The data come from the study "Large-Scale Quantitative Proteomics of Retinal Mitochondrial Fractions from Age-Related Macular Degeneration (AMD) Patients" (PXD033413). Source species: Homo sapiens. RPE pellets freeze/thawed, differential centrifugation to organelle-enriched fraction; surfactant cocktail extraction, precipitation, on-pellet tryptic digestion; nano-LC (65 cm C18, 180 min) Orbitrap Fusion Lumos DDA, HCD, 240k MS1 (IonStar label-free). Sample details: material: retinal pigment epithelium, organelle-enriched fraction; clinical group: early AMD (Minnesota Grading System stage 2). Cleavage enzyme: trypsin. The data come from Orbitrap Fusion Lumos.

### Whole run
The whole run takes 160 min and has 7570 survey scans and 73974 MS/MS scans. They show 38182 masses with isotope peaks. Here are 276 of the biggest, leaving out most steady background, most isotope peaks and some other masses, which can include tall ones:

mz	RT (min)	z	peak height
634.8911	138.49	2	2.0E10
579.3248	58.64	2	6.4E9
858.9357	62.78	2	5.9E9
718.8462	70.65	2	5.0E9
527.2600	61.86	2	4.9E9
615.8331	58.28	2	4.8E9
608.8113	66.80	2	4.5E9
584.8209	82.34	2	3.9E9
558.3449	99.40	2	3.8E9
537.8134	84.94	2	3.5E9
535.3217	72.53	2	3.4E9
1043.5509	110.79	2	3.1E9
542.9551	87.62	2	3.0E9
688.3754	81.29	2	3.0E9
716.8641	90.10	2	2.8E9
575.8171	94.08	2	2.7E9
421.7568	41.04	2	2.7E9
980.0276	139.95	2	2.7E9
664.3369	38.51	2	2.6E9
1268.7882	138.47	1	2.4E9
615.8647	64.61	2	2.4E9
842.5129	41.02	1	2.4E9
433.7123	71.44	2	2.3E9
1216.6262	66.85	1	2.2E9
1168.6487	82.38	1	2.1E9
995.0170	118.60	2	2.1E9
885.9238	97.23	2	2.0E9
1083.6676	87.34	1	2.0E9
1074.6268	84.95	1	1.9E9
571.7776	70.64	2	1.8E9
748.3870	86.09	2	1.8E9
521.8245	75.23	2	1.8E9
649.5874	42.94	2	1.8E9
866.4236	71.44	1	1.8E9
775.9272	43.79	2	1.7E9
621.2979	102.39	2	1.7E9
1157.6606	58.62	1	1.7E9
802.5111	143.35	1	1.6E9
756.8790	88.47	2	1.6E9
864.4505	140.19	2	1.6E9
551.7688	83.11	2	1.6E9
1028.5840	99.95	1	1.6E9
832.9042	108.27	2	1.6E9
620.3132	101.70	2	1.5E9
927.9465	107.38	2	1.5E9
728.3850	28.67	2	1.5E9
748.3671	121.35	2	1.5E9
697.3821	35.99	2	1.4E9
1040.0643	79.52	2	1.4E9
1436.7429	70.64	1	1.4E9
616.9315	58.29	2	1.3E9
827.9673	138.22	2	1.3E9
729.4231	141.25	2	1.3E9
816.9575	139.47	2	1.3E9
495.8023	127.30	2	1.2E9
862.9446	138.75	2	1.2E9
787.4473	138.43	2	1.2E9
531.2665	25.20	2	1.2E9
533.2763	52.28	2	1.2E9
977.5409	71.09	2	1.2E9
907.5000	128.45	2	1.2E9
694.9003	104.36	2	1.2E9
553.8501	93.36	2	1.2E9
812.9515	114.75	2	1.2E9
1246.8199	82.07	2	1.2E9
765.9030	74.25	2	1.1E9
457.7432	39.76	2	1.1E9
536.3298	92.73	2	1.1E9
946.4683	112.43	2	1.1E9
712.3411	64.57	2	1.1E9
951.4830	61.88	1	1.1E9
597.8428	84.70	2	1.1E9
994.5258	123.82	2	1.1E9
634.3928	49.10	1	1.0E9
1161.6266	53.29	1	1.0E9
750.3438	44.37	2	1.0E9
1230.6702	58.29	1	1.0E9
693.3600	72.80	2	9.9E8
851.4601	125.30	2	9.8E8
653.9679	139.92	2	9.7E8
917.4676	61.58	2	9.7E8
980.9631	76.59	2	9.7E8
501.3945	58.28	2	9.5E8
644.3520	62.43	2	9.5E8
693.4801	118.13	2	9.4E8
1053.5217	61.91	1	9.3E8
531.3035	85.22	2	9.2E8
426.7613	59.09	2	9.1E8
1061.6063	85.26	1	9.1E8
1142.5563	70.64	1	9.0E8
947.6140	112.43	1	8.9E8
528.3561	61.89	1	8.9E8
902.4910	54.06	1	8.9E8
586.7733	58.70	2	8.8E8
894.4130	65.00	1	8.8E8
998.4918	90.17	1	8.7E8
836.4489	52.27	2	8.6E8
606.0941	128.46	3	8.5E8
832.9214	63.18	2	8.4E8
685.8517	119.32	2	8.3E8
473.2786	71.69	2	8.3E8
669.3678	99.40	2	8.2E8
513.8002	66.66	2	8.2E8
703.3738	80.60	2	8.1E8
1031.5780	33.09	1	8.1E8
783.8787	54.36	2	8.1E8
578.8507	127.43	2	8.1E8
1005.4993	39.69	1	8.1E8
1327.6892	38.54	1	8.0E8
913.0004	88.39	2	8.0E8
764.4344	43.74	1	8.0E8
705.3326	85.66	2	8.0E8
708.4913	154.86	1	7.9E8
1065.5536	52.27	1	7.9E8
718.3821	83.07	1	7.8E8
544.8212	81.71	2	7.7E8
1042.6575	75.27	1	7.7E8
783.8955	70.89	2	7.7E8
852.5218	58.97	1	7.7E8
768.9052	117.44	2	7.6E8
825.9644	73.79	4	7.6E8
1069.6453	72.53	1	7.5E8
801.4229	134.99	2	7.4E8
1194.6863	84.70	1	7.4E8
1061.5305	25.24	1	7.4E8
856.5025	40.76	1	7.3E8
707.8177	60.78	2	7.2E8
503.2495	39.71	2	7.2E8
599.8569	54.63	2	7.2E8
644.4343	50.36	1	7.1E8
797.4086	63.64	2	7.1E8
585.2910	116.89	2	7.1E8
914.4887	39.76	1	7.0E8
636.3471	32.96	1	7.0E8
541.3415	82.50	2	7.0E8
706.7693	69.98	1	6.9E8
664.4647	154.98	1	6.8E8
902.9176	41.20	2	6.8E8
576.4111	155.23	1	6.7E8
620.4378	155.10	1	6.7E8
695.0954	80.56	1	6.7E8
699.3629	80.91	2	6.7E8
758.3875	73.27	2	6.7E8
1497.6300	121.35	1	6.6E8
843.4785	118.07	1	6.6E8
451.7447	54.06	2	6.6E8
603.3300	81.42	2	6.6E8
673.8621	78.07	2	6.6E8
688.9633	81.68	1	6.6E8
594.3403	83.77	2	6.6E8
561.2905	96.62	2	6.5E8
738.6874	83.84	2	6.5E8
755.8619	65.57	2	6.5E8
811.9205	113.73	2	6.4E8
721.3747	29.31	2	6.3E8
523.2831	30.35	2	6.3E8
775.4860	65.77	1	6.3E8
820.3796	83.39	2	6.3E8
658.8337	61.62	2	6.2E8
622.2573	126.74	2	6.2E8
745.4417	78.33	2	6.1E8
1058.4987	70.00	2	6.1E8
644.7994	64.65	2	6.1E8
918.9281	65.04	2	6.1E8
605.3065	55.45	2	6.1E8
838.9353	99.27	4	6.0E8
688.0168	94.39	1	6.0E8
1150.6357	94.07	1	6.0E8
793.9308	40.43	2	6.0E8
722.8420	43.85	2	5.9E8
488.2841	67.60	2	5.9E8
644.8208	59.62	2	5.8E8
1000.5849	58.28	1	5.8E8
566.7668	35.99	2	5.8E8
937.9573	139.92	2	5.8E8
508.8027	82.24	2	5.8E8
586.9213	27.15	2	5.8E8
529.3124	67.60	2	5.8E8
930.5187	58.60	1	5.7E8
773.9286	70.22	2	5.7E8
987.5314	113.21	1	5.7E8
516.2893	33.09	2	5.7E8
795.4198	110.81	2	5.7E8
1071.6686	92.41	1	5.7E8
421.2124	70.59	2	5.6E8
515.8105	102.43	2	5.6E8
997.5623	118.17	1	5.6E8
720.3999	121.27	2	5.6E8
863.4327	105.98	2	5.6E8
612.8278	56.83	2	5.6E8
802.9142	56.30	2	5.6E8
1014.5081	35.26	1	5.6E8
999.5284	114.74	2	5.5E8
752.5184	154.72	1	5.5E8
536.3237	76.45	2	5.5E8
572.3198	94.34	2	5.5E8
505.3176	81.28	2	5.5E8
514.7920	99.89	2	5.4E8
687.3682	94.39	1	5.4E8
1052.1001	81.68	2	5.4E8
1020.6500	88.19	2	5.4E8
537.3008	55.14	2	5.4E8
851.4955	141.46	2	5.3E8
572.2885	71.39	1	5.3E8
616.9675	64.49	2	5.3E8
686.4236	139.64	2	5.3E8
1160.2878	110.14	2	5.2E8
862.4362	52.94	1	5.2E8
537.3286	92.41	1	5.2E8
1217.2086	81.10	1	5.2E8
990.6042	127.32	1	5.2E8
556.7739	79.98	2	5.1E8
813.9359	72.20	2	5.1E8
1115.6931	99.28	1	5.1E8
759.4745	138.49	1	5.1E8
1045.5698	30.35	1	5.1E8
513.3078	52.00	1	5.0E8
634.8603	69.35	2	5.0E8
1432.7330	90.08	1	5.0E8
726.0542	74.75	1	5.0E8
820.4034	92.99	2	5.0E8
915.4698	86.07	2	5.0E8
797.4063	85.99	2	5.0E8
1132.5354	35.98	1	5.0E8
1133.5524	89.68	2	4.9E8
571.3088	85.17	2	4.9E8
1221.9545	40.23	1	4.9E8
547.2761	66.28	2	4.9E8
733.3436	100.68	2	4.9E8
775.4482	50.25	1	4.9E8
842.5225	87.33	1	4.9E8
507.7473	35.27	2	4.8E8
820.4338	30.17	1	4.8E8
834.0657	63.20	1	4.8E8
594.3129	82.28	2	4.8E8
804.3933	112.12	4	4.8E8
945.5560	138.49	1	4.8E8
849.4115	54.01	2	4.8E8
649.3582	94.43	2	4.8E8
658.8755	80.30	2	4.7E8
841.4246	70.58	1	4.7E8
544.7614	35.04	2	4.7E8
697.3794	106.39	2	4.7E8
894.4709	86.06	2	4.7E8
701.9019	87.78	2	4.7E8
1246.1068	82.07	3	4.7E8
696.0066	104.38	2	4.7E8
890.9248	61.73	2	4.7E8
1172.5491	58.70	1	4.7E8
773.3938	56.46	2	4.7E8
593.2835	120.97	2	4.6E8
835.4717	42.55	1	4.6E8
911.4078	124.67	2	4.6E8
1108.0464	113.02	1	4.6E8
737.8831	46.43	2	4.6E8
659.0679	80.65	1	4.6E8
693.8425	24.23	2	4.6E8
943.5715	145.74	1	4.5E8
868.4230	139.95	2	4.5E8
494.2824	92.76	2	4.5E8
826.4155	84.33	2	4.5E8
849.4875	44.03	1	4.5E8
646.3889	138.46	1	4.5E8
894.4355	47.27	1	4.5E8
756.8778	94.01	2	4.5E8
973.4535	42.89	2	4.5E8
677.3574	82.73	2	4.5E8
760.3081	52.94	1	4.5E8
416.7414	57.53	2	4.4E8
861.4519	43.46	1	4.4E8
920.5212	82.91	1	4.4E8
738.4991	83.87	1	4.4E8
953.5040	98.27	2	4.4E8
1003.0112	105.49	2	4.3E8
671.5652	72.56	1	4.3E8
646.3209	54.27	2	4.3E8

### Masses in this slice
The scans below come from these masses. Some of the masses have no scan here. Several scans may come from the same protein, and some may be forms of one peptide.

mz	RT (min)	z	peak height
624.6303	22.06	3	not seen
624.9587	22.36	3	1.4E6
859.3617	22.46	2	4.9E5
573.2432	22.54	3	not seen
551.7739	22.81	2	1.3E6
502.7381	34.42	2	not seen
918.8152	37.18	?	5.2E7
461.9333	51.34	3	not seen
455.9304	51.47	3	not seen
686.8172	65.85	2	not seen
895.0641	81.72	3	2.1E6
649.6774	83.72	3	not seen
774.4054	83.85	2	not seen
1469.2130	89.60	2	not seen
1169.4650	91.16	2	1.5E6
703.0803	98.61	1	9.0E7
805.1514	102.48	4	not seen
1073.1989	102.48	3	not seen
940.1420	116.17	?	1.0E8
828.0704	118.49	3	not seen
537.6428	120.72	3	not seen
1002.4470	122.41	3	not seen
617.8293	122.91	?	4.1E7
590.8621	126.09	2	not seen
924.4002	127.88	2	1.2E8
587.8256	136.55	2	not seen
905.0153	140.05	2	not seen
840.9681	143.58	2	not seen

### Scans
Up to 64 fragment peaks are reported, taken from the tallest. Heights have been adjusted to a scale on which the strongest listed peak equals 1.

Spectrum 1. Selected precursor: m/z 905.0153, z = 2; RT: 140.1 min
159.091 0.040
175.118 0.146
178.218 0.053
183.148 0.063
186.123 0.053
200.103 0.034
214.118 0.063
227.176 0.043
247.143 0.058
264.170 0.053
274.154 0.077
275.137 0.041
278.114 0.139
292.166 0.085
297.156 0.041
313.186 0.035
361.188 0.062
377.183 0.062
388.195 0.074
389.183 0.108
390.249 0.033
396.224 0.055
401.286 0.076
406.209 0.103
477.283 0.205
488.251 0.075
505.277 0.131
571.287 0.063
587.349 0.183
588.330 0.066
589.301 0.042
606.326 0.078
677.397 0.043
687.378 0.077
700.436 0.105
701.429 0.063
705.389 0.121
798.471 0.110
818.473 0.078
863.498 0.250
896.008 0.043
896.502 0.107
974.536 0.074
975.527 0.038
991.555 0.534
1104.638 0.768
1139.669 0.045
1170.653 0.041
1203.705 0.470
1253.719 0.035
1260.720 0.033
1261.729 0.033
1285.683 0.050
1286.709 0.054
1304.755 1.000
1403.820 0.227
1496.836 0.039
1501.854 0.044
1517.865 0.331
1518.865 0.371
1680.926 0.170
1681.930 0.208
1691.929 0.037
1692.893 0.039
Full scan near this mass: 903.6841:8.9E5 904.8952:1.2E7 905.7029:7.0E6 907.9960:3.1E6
What each peak is: {"175.118": "y1", "401.286": "y3", "587.349": "y5", "700.436": "y6", "863.498": "y7", "991.555": "y8", "1104.638": "y9", "1203.705": "y10", "1304.755": "y11", "1403.820": "y12", "1517.865": "y13", "1680.926": "y14", "292.166": "b2", "406.209": "b3", "505.277": "b4", "606.326": "b5", "705.389": "b6", "818.473": "b7", "974.536": "y8-17", "274.154": "b2-18", "275.137": "b2-17", "388.195": "b3-18", "389.183": "b3-17", "488.251": "b4-17", "589.301": "b5-17", "687.378": "b6-18", "264.170": "a2", "477.283": "a4", "677.397": "a6", "896.008": "prec-18^2", "896.502": "prec-17^2", "186.123": "internal-NV-28", "214.118": "internal-NV", "227.176": "internal-LL", "278.114": "internal-YN", "377.183": "internal-YNV", "1518.865": "y13 M+1", "1681.930": "y14 M+1"}
Top hit: KYNVTVIQYIGELLR
Confidence: 0.99

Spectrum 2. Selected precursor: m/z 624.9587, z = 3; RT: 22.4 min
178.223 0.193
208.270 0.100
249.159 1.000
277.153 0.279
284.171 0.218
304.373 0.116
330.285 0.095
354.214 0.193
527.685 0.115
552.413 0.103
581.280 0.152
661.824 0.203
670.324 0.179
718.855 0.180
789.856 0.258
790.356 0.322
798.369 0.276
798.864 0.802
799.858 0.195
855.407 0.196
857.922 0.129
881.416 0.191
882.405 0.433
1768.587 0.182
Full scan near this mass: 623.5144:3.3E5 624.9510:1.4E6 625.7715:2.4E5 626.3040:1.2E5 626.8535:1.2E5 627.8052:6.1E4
What each peak is: {"284.171": "y2", "670.324": "y5", "882.405": "y7", "661.824": "y11^2", "718.855": "y12^2", "798.864": "y13^2", "855.407": "y14^2", "277.153": "b2", "789.856": "y13-18^2", "790.356": "y13-17^2", "249.159": "a2", "354.214": "internal-PQK"}
Top hit: YLC[Carbamidomethyl]NSPQKPN[Deamidated]DRDHK
Confidence: 0.98

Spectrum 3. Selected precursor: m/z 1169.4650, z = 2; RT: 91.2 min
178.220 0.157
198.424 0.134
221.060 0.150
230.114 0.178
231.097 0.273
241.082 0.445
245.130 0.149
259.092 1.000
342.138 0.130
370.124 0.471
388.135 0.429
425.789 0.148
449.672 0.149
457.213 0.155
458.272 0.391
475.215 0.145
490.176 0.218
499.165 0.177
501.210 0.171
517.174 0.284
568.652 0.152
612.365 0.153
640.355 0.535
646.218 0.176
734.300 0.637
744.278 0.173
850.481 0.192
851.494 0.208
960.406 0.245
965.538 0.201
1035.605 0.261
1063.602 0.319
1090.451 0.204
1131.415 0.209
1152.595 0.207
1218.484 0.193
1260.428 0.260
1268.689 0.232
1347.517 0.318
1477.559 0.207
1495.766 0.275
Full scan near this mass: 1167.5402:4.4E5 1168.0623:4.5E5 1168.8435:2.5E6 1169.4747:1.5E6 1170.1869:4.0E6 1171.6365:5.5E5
What each peak is: {"245.130": "b2", "475.215": "b4", "734.300": "b7", "960.406": "b9", "1218.484": "b11", "1347.517": "b12", "457.213": "b4-18"}
Top hit: MLTESGDPEEEEEEEEELVD
Confidence: 0.85
Alternatives: another sequence or form (0.15)

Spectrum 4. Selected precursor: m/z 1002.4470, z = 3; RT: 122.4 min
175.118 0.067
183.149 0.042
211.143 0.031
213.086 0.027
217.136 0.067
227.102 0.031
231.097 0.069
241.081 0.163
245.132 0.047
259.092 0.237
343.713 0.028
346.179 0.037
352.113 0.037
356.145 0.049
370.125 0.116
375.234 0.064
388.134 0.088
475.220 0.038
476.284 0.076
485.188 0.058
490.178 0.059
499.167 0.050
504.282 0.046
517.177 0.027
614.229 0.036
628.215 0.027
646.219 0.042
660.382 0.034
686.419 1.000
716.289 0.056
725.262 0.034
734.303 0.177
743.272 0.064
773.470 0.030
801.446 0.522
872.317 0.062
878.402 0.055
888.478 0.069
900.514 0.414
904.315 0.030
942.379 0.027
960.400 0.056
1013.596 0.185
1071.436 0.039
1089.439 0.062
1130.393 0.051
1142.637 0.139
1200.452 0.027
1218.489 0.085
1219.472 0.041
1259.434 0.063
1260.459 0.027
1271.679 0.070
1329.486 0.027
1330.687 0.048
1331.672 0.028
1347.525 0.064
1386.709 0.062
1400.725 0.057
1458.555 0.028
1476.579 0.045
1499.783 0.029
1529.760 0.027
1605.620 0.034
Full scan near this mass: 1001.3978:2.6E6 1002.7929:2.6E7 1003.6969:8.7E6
Against scan 3, the neutral mass is about 667.40 Da heavier. Recurring here: scan 3's b2, b4, b7, b9, b11 and b12.
What each peak is: {"175.118": "y1", "375.234": "y3", "476.284": "y4", "686.419": "y6", "343.713": "y6^2", "801.446": "y7", "900.514": "y8", "1013.596": "y9", "1142.637": "y10", "1271.679": "y11", "1400.725": "y12", "1529.760": "y13", "245.132": "b2", "346.179": "b3", "475.220": "b4", "734.303": "b7", "960.400": "b9", "1089.439": "b10", "1218.489": "b11", "1347.525": "b12", "1476.579": "b13", "1605.620": "b14", "716.289": "b7-18", "942.379": "b9-18", "1071.436": "b10-18", "1458.555": "b13-18", "217.136": "a2", "183.149": "internal-PL-28", "211.143": "internal-PL", "213.086": "internal-DP", "227.102": "internal-PE", "231.097": "internal-TE", "241.081": "internal-EE-18", "259.092": "internal-EE", "356.145": "internal-PEE", "370.125": "internal-EEE-18", "388.134": "internal-EEE", "485.188": "internal-PEEE", "517.177": "internal-EEEE", "614.229": "internal-PEEEE", "743.272": "internal-PEEEEE"}
Top hit: MLTESGDPEEEEEEEEELVDPLTTVR
Confidence: 0.99

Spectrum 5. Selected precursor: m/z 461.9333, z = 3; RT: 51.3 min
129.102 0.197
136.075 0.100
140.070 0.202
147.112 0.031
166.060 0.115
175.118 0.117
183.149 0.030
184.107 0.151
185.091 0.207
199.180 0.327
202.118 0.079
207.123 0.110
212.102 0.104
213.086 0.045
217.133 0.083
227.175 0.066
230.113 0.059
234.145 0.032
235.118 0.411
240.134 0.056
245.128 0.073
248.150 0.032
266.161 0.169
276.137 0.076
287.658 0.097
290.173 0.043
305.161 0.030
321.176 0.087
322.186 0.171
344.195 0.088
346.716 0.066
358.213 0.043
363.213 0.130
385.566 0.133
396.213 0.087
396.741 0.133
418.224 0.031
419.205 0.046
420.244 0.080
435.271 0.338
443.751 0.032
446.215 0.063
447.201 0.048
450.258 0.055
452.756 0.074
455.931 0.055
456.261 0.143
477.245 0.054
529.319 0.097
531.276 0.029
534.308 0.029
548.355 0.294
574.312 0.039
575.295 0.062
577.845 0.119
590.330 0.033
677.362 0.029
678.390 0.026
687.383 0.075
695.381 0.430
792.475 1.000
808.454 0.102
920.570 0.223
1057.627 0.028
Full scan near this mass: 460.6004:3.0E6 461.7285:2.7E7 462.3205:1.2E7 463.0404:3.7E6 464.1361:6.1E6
What each peak is: {"175.118": "y1", "322.186": "y2", "435.271": "y3", "548.355": "y4", "792.475": "y6", "396.741": "y6^2", "920.570": "y7", "1057.627": "y8", "529.319": "y8^2", "577.845": "y9^2", "385.566": "y9^3", "230.113": "b2", "305.161": "y2-17", "678.390": "y5-17", "212.102": "b2-18", "213.086": "b2-17", "446.215": "b4-18", "447.201": "b4-17", "574.312": "b5-18", "575.295": "b5-17", "287.658": "b5-18^2", "202.118": "a2", "455.931": "prec-18^3", "456.261": "prec-17^3", "199.180": "internal-LL-28", "207.123": "internal-PH-28", "217.133": "internal-PF-28", "227.175": "internal-LL", "235.118": "internal-PH", "245.128": "internal-PF", "266.161": "internal-HK", "358.213": "internal-PFL", "363.213": "internal-PHK"}
Top hit: QTPHKPFLLFR
Confidence: 0.99

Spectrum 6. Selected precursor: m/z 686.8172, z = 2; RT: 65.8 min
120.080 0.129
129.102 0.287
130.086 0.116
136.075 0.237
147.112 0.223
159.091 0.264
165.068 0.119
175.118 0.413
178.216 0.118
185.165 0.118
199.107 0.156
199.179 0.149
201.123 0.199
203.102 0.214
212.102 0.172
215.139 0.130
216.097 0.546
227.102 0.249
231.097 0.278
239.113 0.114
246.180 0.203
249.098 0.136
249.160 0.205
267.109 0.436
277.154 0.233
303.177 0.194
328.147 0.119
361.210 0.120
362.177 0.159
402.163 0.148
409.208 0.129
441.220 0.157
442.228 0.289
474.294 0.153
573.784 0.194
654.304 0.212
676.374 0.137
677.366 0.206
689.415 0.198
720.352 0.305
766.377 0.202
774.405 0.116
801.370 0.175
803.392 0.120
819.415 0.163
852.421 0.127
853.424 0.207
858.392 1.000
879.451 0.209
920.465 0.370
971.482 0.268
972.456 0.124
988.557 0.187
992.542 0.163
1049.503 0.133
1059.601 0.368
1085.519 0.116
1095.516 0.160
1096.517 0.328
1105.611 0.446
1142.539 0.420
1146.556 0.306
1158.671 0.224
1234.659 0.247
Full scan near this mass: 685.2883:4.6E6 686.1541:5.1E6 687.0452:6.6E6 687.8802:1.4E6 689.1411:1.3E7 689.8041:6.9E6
What each peak is: {"175.118": "y1", "654.304": "y5", "801.370": "y6", "858.392": "y7", "971.482": "y8", "1085.519": "y9", "1142.539": "y10", "231.097": "b2", "402.163": "b4", "203.102": "a2", "120.080": "Imm-F", "136.075": "Imm-Y"}
Top hit: TEGNIGFMNYAR
Confidence: 0.99

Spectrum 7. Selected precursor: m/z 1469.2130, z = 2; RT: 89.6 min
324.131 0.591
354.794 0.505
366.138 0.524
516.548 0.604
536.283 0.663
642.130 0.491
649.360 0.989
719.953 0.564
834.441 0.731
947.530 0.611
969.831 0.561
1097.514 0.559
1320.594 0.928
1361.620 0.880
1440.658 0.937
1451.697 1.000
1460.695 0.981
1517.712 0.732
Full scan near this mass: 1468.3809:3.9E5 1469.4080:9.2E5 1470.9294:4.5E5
What each peak is: {"1097.514": "y10", "1361.620": "y12", "1460.695": "y13", "1517.712": "y14", "324.131": "b3", "536.283": "b5", "649.360": "b6", "834.441": "b8", "947.530": "b9"}
Top hit: GHELVLANIAESDAGVYTC[Carbamidomethyl]HAANLAGQR
Confidence: 0.90

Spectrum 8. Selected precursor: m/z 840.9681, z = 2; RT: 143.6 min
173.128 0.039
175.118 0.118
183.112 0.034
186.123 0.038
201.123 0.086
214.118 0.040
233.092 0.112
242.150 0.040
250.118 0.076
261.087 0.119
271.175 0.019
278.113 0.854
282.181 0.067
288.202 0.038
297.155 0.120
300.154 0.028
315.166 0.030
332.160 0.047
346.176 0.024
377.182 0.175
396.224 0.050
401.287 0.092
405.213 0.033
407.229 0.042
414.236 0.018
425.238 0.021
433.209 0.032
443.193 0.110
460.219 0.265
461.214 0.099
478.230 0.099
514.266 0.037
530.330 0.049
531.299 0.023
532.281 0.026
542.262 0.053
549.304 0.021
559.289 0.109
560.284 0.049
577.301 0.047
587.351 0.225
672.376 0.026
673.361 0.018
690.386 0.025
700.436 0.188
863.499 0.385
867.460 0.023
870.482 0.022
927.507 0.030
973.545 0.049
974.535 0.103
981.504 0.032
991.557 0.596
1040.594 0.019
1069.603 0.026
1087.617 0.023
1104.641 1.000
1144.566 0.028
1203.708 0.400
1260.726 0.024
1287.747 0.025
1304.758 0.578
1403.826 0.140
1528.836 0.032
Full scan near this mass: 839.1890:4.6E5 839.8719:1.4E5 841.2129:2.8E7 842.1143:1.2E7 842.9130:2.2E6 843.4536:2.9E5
Against scan 1, the neutral mass is about 128.09 Da lighter. Recurring here: scan 1's y5, y6, y7, y8, y9, y10, y11 and y12. Shifted by that mass: that scan's b3 to 278.113 (b2 here), b4 to 377.182 (b3 here), b5 to 478.230 (b4 here), b6 to 577.301 (b5 here), b7 to 690.386 (b6 here).
What each peak is: {"175.118": "y1", "288.202": "y2", "401.287": "y3", "530.330": "y4", "587.351": "y5", "700.436": "y6", "863.499": "y7", "991.557": "y8", "1104.641": "y9", "1203.708": "y10", "1304.758": "y11", "1403.826": "y12", "278.113": "b2", "377.182": "b3", "478.230": "b4", "577.301": "b5", "690.386": "b6", "981.504": "b8", "271.175": "y2-17", "973.545": "y8-18", "974.535": "y8-17", "1087.617": "y9-17", "261.087": "b2-17", "460.219": "b4-18", "559.289": "b5-18", "672.376": "b6-18", "673.361": "b6-17", "250.118": "a2", "549.304": "a5", "173.128": "internal-VT-28", "183.112": "internal-VT-18", "186.123": "internal-NV-28", "201.123": "internal-VT", "214.118": "internal-NV", "242.150": "internal-IQ", "297.155": "internal-NVT-18", "300.154": "internal-IGE", "315.166": "internal-NVT", "405.213": "internal-IQY", "414.236": "internal-NVTV"}
Top hit: YNVTVIQYIGELLR
Confidence: 0.99

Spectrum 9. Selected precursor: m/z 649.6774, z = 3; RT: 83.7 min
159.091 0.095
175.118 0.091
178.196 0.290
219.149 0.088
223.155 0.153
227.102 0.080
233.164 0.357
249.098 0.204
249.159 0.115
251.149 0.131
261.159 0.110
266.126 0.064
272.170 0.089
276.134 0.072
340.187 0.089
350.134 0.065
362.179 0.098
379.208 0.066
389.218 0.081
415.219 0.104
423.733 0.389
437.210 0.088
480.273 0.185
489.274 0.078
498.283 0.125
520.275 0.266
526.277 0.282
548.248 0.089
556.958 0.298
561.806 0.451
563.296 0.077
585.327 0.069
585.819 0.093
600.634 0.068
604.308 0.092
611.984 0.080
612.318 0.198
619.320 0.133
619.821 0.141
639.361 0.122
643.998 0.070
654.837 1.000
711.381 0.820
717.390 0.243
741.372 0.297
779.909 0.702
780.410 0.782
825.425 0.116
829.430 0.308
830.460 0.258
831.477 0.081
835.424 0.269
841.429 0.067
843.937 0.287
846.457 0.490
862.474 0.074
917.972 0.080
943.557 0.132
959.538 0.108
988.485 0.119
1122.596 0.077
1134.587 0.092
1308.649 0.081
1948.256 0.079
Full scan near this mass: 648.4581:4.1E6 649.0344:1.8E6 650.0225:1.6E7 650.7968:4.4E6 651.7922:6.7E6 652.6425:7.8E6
What each peak is: {"175.118": "y1", "272.170": "y2", "846.457": "y7", "423.733": "y7^2", "959.538": "y8", "480.273": "y8^2", "1122.596": "y9", "561.806": "y9^2", "619.320": "y10^2", "654.837": "y11^2", "711.381": "y12^2", "779.909": "y13^2", "520.275": "y13^3", "843.937": "y14^2", "611.984": "y15^3", "261.159": "b2", "389.218": "b3", "526.277": "b4", "639.361": "b5", "825.425": "b7", "988.485": "b8", "829.430": "y7-17", "415.219": "y7-17^2", "835.424": "y14-17^2", "233.164": "a2", "498.283": "a4", "643.998": "prec-17^3", "223.155": "internal-HI-28", "251.149": "internal-HI", "266.126": "internal-QH", "276.134": "internal-FQ", "350.134": "internal-ADY", "379.208": "internal-QHI", "437.210": "internal-HIAD", "619.821": "y10^2 M+1", "780.410": "y13^2 M+1"}
Top hit: LFQHIADYLPSYARPR
Confidence: 0.99
Likely co-fragmented peptide: AGPELLLDSNIR/2 at m/z 649.36, with y4 489.274, y5 604.308, y6 717.390, y8 943.557

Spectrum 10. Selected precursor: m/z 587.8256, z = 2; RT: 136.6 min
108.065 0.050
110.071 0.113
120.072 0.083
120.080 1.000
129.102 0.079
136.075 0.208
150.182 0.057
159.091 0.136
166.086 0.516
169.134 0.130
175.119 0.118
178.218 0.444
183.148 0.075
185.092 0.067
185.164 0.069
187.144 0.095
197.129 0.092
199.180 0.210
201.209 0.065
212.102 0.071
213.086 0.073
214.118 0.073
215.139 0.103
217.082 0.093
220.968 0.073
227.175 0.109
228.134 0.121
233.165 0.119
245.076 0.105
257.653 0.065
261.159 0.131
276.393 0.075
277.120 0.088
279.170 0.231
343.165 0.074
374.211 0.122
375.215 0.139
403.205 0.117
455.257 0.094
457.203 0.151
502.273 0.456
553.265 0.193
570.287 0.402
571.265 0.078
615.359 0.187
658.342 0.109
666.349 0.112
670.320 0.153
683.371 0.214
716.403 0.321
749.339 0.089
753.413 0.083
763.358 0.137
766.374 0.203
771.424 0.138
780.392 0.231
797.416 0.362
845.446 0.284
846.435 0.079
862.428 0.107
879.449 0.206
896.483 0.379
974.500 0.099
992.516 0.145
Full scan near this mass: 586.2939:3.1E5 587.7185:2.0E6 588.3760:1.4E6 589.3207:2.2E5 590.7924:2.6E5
What each peak is: {"166.086": "y1", "279.170": "y2", "227.175": "b2", "570.287": "b5", "683.371": "b6", "797.416": "b7", "896.483": "b8", "261.159": "y2-18", "553.265": "b5-17", "666.349": "b6-17", "780.392": "b7-17", "879.449": "b8-17", "199.180": "a2", "457.203": "internal-IDNN", "120.080": "Imm-F"}
Top hit: LIDNNINVIF
Confidence: 0.99

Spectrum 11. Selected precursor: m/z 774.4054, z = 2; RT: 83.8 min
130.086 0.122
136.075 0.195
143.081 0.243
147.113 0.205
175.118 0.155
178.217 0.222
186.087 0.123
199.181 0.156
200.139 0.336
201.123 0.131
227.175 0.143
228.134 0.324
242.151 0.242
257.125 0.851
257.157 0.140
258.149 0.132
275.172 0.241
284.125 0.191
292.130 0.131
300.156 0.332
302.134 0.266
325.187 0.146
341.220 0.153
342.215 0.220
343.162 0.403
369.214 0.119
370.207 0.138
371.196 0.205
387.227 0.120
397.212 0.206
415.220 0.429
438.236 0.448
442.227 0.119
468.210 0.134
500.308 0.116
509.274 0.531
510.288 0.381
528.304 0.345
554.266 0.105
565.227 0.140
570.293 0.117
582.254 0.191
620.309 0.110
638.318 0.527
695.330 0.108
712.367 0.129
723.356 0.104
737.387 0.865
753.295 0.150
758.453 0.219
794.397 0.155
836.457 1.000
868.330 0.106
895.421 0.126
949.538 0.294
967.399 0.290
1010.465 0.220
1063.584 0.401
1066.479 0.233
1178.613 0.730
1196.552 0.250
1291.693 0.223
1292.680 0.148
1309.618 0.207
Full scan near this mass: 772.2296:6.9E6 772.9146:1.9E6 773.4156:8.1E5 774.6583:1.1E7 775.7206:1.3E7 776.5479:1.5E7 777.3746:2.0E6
What each peak is: {"147.113": "y1", "275.172": "y2", "438.236": "y3", "509.274": "y4", "638.318": "y5", "737.387": "y6", "836.457": "y7", "949.538": "y8", "1063.584": "y9", "1178.613": "y10", "1291.693": "y11", "143.081": "b2", "257.125": "b3", "370.207": "b4", "712.367": "b7", "130.086": "y1-17", "258.149": "y2-17", "620.309": "y5-18", "468.210": "b5-17", "582.254": "b6-17", "695.330": "b7-17", "794.397": "b8-17", "342.215": "a4", "186.087": "internal-AN", "200.139": "internal-NL-28", "228.134": "internal-NL", "292.130": "internal-YQ", "300.156": "internal-VEA", "343.162": "internal-NLN[Deamidated]", "136.075": "Imm-Y"}
Top hit: AANLN[Deamidated]NLVVEAYQK
Confidence: 0.99

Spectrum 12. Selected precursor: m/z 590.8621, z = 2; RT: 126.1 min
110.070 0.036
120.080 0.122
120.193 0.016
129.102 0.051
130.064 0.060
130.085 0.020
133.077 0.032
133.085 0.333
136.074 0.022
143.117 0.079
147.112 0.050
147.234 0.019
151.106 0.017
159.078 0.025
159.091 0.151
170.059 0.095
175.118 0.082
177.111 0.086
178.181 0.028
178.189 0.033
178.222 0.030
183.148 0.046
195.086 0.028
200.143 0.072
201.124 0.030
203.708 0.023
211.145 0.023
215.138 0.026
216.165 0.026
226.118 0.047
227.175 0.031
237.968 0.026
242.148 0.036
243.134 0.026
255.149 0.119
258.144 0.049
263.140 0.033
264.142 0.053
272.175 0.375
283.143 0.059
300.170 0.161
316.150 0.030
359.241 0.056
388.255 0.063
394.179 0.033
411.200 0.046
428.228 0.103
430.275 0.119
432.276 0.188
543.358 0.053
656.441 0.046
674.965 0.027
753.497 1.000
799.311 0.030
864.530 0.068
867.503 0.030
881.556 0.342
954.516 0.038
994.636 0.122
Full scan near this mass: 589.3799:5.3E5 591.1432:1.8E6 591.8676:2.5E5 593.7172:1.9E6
What each peak is: {"175.118": "y1", "359.241": "y3", "430.275": "y4", "543.358": "y5", "656.441": "y6", "753.497": "y7", "881.556": "y8", "994.636": "y9", "300.170": "b2", "428.228": "b3", "864.530": "y8-17", "411.200": "b3-17", "272.175": "a2", "183.148": "internal-PL-28", "211.145": "internal-PL", "226.118": "internal-QP", "227.175": "internal-LL", "242.148": "internal-LQ", "159.091": "Imm-W"}
Top hit: WLQPLLAAIR
Confidence: 0.99

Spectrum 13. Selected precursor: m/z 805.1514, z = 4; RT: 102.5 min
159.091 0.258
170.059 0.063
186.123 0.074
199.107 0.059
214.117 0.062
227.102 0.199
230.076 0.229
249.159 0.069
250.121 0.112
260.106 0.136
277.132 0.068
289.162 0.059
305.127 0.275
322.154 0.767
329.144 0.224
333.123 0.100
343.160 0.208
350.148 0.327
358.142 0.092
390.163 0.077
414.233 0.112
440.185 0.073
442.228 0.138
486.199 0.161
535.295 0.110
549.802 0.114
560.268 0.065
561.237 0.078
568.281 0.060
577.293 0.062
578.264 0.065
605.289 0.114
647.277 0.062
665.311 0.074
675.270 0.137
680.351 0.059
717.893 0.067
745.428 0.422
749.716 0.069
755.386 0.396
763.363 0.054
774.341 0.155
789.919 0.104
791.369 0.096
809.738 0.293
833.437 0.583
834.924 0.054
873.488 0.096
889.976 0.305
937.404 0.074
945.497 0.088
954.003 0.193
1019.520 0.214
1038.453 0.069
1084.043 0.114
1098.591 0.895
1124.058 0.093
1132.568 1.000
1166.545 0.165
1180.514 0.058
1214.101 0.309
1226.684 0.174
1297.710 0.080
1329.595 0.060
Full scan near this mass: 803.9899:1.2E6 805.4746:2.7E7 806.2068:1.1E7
What each peak is: {"289.162": "y2", "535.295": "y4", "745.428": "y6", "873.488": "y7", "1098.591": "y9", "549.802": "y9^2", "1226.684": "y10", "1297.710": "y11", "717.893": "y12^2", "789.919": "y14^2", "833.437": "y15^2", "889.976": "y16^2", "954.003": "y17^2", "1019.520": "y18^2", "1084.043": "y19^2", "1132.568": "y20^2", "755.386": "y20^3", "1214.101": "y21^2", "809.738": "y21^3", "350.148": "b2", "578.264": "b4", "791.369": "b6", "1180.514": "b9", "945.497": "y17-17^2", "1124.058": "y20-17^2", "675.270": "b5-17", "774.341": "b6-17", "937.404": "b7-17", "322.154": "a2", "186.123": "internal-NV-28", "199.107": "internal-PE-28", "214.117": "internal-NV", "227.102": "internal-PE", "230.076": "internal-DN", "329.144": "internal-DNV", "343.160": "internal-LDN", "358.142": "internal-PEM", "390.163": "internal-YPE", "442.228": "internal-LDNV", "486.199": "internal-PEMQ", "159.091": "Imm-W"}
Top hit: WYLDNVYPEMQISGSHAKPQQPIFVNR
Confidence: 0.99

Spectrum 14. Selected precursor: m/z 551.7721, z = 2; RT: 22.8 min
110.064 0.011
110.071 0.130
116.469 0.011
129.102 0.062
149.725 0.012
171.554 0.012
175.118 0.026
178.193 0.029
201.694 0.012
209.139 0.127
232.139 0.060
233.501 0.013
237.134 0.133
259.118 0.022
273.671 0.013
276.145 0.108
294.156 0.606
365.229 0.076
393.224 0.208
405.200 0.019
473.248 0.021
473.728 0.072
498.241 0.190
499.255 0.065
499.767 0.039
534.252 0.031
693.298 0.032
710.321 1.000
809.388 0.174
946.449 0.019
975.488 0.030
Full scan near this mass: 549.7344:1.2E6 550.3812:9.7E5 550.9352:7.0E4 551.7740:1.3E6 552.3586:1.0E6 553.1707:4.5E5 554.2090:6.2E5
What each peak is: {"175.118": "y1", "232.139": "y2", "498.241": "y4", "710.321": "y6", "809.388": "y7", "405.200": "y7^2", "946.449": "y8", "473.728": "y8^2", "294.156": "b3", "393.224": "b4", "693.298": "y6-17", "276.145": "b3-18", "129.102": "a2", "365.229": "a4", "209.139": "internal-VH-28", "237.134": "internal-VH", "110.071": "Imm-H"}
Top hit: GVHVPDHEGR
Confidence: 0.99

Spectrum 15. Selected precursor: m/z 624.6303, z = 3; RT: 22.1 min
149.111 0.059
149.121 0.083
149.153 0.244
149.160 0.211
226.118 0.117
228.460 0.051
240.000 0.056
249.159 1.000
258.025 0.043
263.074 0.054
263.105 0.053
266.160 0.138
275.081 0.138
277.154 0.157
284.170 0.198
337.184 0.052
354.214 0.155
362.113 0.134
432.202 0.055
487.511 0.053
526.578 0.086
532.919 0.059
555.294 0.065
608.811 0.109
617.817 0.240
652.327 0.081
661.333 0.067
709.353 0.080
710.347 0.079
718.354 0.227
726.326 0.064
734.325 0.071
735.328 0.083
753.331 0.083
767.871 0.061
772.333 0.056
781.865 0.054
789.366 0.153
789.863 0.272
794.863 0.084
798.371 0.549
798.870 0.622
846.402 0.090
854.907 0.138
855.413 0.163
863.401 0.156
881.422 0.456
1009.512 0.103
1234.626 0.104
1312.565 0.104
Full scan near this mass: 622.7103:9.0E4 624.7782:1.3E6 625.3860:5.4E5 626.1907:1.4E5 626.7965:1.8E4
Relative to scan 2, this peptide measures about 0.99 Da lighter. Recurring here: scan 2's b2 and y2. Shifted by that mass, divided by the ion's charge: that scan's y7 to 881.422, y11^2 to 661.333, y12^2 to 718.354, y13^2 to 798.371, y14^2 to 854.907.
What each peak is: {"284.170": "y2", "555.294": "y4", "881.422": "y7", "1009.512": "y8", "1234.626": "y10", "617.817": "y10^2", "661.333": "y11^2", "718.354": "y12^2", "798.371": "y13^2", "854.907": "y14^2", "277.154": "b2", "794.863": "b13^2", "863.401": "b14^2", "266.160": "y2-18", "432.202": "y7-18^2", "608.811": "y10-18^2", "709.353": "y12-18^2", "789.366": "y13-18^2", "789.863": "y13-17^2", "846.402": "y14-17^2", "249.159": "a2", "226.118": "internal-PQ", "275.081": "internal-C[Carbamidomethyl]N", "354.214": "internal-PQK", "362.113": "internal-C[Carbamidomethyl]NS", "798.870": "y13^2 M+1", "855.413": "y14^2 M+1"}
Top hit: YLC[Carbamidomethyl]NSPQKPNDRDHK
Confidence: 0.99

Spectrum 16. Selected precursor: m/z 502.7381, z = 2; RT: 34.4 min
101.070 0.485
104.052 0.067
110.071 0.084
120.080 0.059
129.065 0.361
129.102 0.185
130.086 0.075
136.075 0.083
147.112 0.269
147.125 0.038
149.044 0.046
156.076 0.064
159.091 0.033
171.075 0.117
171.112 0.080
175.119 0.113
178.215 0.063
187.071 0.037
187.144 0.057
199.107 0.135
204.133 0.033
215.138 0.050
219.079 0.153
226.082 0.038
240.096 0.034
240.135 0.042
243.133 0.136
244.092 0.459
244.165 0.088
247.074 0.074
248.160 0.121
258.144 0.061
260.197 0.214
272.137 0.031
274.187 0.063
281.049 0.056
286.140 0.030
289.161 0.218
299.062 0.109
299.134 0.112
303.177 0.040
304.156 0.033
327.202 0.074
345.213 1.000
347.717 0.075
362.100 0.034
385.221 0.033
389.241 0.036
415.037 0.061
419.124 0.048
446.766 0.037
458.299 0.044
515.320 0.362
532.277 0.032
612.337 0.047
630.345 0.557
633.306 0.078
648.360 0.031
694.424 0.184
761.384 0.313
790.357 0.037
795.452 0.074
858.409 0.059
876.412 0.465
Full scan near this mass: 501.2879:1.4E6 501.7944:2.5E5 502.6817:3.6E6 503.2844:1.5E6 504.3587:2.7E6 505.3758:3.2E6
What each peak is: {"147.112": "y1", "248.160": "y2", "345.213": "y3", "458.299": "y4", "515.320": "y5", "630.345": "y6", "761.384": "y7", "876.412": "y8", "129.065": "b2", "244.092": "b3", "129.102": "y1-18", "130.086": "y1-17", "327.202": "y3-18", "612.337": "y6-18", "858.409": "y8-18", "226.082": "b3-18", "101.070": "a2", "171.112": "internal-GL", "187.071": "internal-AD", "199.107": "internal-PT", "219.079": "internal-DM-28", "247.074": "internal-DM", "286.140": "internal-N[Deamidated]GL", "362.100": "internal-DMN[Deamidated]", "419.124": "internal-DMN[Deamidated]G", "104.052": "Imm-M"}
Top hit: GADMN[Deamidated]GLPTK
Confidence: 0.99

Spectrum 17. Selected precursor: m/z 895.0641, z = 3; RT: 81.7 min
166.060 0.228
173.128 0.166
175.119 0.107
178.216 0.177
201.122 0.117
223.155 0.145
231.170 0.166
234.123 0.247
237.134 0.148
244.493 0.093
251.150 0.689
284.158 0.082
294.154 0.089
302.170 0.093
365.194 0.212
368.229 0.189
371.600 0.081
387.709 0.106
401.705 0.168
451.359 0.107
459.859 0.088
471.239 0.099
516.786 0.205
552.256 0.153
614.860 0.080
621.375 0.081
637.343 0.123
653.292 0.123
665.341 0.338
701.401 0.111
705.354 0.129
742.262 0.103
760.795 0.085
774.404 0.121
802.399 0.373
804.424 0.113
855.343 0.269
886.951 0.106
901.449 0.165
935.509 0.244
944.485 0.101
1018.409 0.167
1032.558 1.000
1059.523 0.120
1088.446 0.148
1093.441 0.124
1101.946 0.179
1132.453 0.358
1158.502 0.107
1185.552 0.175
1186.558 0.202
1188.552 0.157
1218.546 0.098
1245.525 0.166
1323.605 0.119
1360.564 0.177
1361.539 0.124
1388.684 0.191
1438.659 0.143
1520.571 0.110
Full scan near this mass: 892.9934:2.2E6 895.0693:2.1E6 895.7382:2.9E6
What each peak is: {"231.170": "y2", "368.229": "y3", "701.401": "y6", "935.509": "y8", "1032.558": "y9", "516.786": "y9^2", "1438.659": "y12", "251.150": "b2", "365.194": "b3", "653.292": "b5", "855.343": "b7", "1018.409": "b8", "1132.453": "b9", "1245.525": "b10", "1360.564": "b11", "1520.571": "b12", "760.795": "b12^2", "1101.946": "b18^2", "1158.502": "b19^2", "1093.441": "b18-17^2", "223.155": "a2", "237.134": "internal-HV", "471.239": "internal-HGYI", "552.256": "internal-PPHGY", "665.341": "internal-PPHGYI"}
Top hit: IHNQC[Carbamidomethyl]SDYNLDC[Carbamidomethyl]MPPHGYIHVL
Confidence: 0.99

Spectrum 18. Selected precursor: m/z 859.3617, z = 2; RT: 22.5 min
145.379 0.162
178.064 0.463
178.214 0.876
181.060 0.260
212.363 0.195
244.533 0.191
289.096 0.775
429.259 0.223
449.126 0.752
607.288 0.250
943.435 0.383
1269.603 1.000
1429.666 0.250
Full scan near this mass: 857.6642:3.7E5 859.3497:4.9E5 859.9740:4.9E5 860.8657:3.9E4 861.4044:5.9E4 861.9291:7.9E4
What each peak is: {"607.288": "y5", "943.435": "y8", "1269.603": "y12", "289.096": "b2", "449.126": "b3"}
Top hit: C[Carbamidomethyl]QC[Carbamidomethyl]PSAAAQHC[Carbamidomethyl]VNSK
Confidence: 0.90

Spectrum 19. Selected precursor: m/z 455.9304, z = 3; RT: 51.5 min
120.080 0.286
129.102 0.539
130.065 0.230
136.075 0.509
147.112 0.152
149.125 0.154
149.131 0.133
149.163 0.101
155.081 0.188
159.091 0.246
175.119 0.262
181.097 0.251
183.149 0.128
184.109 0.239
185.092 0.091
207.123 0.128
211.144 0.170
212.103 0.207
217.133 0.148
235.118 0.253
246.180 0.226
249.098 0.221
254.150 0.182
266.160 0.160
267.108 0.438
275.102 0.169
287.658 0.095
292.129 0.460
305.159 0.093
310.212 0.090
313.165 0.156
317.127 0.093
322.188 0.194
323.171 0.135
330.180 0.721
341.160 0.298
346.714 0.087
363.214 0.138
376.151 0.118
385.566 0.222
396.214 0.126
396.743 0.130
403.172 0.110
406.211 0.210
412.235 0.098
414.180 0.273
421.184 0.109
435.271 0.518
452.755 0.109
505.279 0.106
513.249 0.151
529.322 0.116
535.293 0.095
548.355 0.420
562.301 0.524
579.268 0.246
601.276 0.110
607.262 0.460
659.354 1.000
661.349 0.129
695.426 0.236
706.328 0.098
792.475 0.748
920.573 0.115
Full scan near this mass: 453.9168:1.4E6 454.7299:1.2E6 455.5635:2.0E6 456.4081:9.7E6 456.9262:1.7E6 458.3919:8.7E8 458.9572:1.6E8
Relative to scan 5, this peptide measures about 18.01 Da lighter. Shared peaks include that scan's y2, y3, y4, y6, y6^2, y7, y8^2 and y9^3. Shifted by that mass: that scan's b2 to 212.103.
What each peak is: {"175.119": "y1", "322.188": "y2", "435.271": "y3", "548.355": "y4", "695.426": "y5", "792.475": "y6", "396.743": "y6^2", "920.573": "y7", "529.322": "y8^2", "385.566": "y9^3", "212.103": "b2", "287.658": "b5^2", "305.159": "y2-17", "292.129": "b3-17", "184.109": "a2", "363.214": "internal-PHK", "120.080": "Imm-F"}
Top hit: QT[Dehydrated]PHKPFLLFR
Confidence: 0.85
Alternatives: another sequence or form (0.15)

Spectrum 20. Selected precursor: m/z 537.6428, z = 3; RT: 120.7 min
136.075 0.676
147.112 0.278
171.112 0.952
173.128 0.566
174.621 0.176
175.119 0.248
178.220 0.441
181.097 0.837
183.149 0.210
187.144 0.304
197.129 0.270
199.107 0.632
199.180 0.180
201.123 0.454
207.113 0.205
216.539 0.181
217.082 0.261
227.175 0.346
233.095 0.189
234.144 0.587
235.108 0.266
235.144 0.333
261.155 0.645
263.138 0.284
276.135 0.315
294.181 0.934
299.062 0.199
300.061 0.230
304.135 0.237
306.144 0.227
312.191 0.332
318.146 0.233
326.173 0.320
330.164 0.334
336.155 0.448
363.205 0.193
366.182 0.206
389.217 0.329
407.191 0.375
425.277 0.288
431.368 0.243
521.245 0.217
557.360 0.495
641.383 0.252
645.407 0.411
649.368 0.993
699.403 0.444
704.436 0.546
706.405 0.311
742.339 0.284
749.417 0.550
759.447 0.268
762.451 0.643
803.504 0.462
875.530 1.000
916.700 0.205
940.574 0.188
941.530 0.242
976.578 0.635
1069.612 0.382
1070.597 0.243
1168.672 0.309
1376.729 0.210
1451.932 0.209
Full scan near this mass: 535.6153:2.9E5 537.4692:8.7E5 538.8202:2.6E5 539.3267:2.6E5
What each peak is: {"147.112": "y1", "234.144": "y2", "557.360": "y5", "704.436": "y6", "803.504": "y7", "940.574": "y8", "1069.612": "y9", "1168.672": "y10", "641.383": "y11^2", "749.417": "y13^2", "201.123": "b2", "330.164": "b3", "173.128": "a2"}
Top hit: LSELVEHVFPLLSK
Confidence: 0.99

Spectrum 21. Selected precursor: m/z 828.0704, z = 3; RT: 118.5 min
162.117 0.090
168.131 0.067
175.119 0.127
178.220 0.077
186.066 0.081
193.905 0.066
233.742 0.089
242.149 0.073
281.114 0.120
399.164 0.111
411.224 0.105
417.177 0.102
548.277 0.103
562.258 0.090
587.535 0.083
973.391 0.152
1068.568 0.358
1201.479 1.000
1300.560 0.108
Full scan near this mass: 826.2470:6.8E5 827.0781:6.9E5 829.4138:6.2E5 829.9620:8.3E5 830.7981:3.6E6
What each peak is: {"175.119": "y1", "973.391": "y7", "1201.479": "y9", "1300.560": "y10", "1068.568": "b10", "242.149": "internal-ALG"}
Top hit: EEIKPVMALGIVPMC[Carbamidomethyl]SYQMER as its M+1 isotope
Confidence: 0.90

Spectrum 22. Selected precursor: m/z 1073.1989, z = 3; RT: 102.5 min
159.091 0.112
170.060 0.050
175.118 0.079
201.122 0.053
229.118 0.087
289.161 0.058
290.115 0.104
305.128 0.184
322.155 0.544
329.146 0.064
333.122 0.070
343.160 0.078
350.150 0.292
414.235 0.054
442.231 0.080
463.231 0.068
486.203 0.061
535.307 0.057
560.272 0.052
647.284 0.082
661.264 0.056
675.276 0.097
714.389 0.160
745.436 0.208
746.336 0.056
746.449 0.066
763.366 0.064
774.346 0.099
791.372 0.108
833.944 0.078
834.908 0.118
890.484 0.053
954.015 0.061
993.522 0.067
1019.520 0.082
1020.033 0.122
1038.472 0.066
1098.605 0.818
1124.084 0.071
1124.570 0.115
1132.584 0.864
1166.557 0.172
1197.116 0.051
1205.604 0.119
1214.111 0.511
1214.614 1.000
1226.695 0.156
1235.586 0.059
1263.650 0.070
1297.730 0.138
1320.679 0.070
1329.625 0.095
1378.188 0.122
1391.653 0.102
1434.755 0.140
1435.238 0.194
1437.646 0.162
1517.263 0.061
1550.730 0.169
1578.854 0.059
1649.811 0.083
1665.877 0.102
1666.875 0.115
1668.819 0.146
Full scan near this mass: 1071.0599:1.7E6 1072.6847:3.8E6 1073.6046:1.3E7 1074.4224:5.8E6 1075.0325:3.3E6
The same neutral mass as scan 13, in a different charge state and at about the same time. The peaks in common include that scan's y6, y9, y10, y11, y17^2, y18^2, y20^2 and y21^2.
What each peak is: {"175.118": "y1", "289.161": "y2", "535.307": "y4", "745.436": "y6", "1098.605": "y9", "1226.695": "y10", "1297.730": "y11", "1578.854": "y14", "1665.877": "y15", "954.015": "y17^2", "1019.520": "y18^2", "1132.584": "y20^2", "1214.111": "y21^2", "1263.650": "y22^2", "1320.679": "y23^2", "1378.188": "y24^2", "350.150": "b2", "463.231": "b3", "791.372": "b6", "1124.084": "y20-17^2", "1205.604": "y21-17^2", "675.276": "b5-17", "774.346": "b6-17", "322.155": "a2", "201.122": "internal-IS", "229.118": "internal-LD", "329.146": "internal-DNV", "343.160": "internal-LDN", "442.231": "internal-LDNV", "486.203": "internal-PEMQ", "159.091": "Imm-W", "1214.614": "y21^2 M+1", "1666.875": "y15 M+1"}
Top hit: WYLDNVYPEMQISGSHAKPQQPIFVNR
Confidence: 0.99

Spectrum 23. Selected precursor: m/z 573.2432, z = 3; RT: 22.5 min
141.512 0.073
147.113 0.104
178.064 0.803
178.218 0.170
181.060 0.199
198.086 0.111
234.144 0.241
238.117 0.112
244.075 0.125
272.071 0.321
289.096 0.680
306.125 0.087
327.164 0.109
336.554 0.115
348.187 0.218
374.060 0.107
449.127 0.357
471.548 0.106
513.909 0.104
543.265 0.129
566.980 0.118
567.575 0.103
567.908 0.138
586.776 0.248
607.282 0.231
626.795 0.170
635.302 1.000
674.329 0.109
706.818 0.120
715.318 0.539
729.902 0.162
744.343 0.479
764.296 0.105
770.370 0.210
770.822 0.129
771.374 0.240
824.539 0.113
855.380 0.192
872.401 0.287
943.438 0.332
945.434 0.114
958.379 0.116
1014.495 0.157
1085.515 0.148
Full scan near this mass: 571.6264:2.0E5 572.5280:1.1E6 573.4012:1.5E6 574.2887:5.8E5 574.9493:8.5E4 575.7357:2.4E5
Same neutral mass as scan 18, in a different charge state and at about the same time. Recurring here: scan 18's b2, b3, y5 and y8.
What each peak is: {"147.113": "y1", "234.144": "y2", "348.187": "y3", "607.282": "y5", "744.343": "y6", "872.401": "y7", "943.438": "y8", "1085.515": "y10", "543.265": "y10^2", "586.776": "y11^2", "635.302": "y12^2", "715.318": "y13^2", "289.096": "b2", "449.127": "b3", "855.380": "y7-17", "626.795": "y12-17^2", "272.071": "b2-17", "327.164": "internal-PSAA"}
Top hit: C[Carbamidomethyl]QC[Carbamidomethyl]PSAAAQHC[Carbamidomethyl]VNSK
Confidence: 0.99

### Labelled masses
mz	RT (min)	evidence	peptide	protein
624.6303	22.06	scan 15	YLC[Carbamidomethyl]NSPQKPNDRDHK	SLC27A2
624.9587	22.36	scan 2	YLC[Carbamidomethyl]NSPQKPN[Deamidated]DRDHK	SLC27A2
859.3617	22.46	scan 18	C[Carbamidomethyl]QC[Carbamidomethyl]PSAAAQHC[Carbamidomethyl]VNSK	ITGB8
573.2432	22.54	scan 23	C[Carbamidomethyl]QC[Carbamidomethyl]PSAAAQHC[Carbamidomethyl]VNSK	ITGB8
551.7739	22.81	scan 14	GVHVPDHEGR	SLC27A2
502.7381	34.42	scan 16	GADMN[Deamidated]GLPTK	C18orf32
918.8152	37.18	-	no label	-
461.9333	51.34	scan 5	QTPHKPFLLFR	SLC27A2
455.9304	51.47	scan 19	QT[Dehydrated]PHKPFLLFR	SLC27A2
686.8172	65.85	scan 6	TEGNIGFMNYAR	SLC27A2
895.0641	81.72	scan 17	IHNQC[Carbamidomethyl]SDYNLDC[Carbamidomethyl]MPPHGYIHVL	ITGB8
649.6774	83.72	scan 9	LFQHIADYLPSYARPR	SLC27A2
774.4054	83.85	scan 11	AANLN[Deamidated]NLVVEAYQK	ITGB8
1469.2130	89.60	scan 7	GHELVLANIAESDAGVYTC[Carbamidomethyl]HAANLAGQR	PTK7
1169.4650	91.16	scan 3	MLTESGDPEEEEEEEEELVD	UQCRH (or a close relative)
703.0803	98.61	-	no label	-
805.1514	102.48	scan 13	WYLDNVYPEMQISGSHAKPQQPIFVNR	GALNT11
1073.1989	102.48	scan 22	WYLDNVYPEMQISGSHAKPQQPIFVNR	GALNT11
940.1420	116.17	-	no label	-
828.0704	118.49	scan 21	EEIKPVMALGIVPMC[Carbamidomethyl]SYQMER as its M+1 isotope	CPT1B
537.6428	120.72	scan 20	LSELVEHVFPLLSK	LPIN2
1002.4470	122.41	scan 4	MLTESGDPEEEEEEEEELVDPLTTVR	UQCRH (or a close relative)
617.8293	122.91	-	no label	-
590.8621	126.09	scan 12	WLQPLLAAIR	GALNT11
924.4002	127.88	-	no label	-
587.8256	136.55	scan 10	LIDNNINVIF	ITGB8
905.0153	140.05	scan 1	KYNVTVIQYIGELLR	SLC27A2
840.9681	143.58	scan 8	YNVTVIQYIGELLR	SLC27A2

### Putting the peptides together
- Scans 1, 2, 5, 6, 8, 9, 14, 15 and 19: 7 peptides of Long-chain fatty acid transport protein 2 (SLC27A2, O14975). These scans cover residues 65-75, 303-332, 365-376, 514-523 and 542-557 of its 620 residues.
- Scans 3 and 4: 2 peptides of Cytochrome b-c1 complex subunit 6, mitochondrial (UQCRH, P07919). These scans cover residues 9-34 of its 91 residues. Each could also come from a close relative.
- Scans 10, 11, 17, 18 and 23: 4 peptides of Integrin beta-8 (ITGB8, P26012). These scans cover residues 207-228, 332-341, 370-383 and 583-597 of its 769 residues.
- Scans 12, 13 and 22: 2 peptides of Polypeptide N-acetylgalactosaminyltransferase 11 (GALNT11, Q8NCW6). These scans cover residues 254-263 and 446-472 of its 608 residues.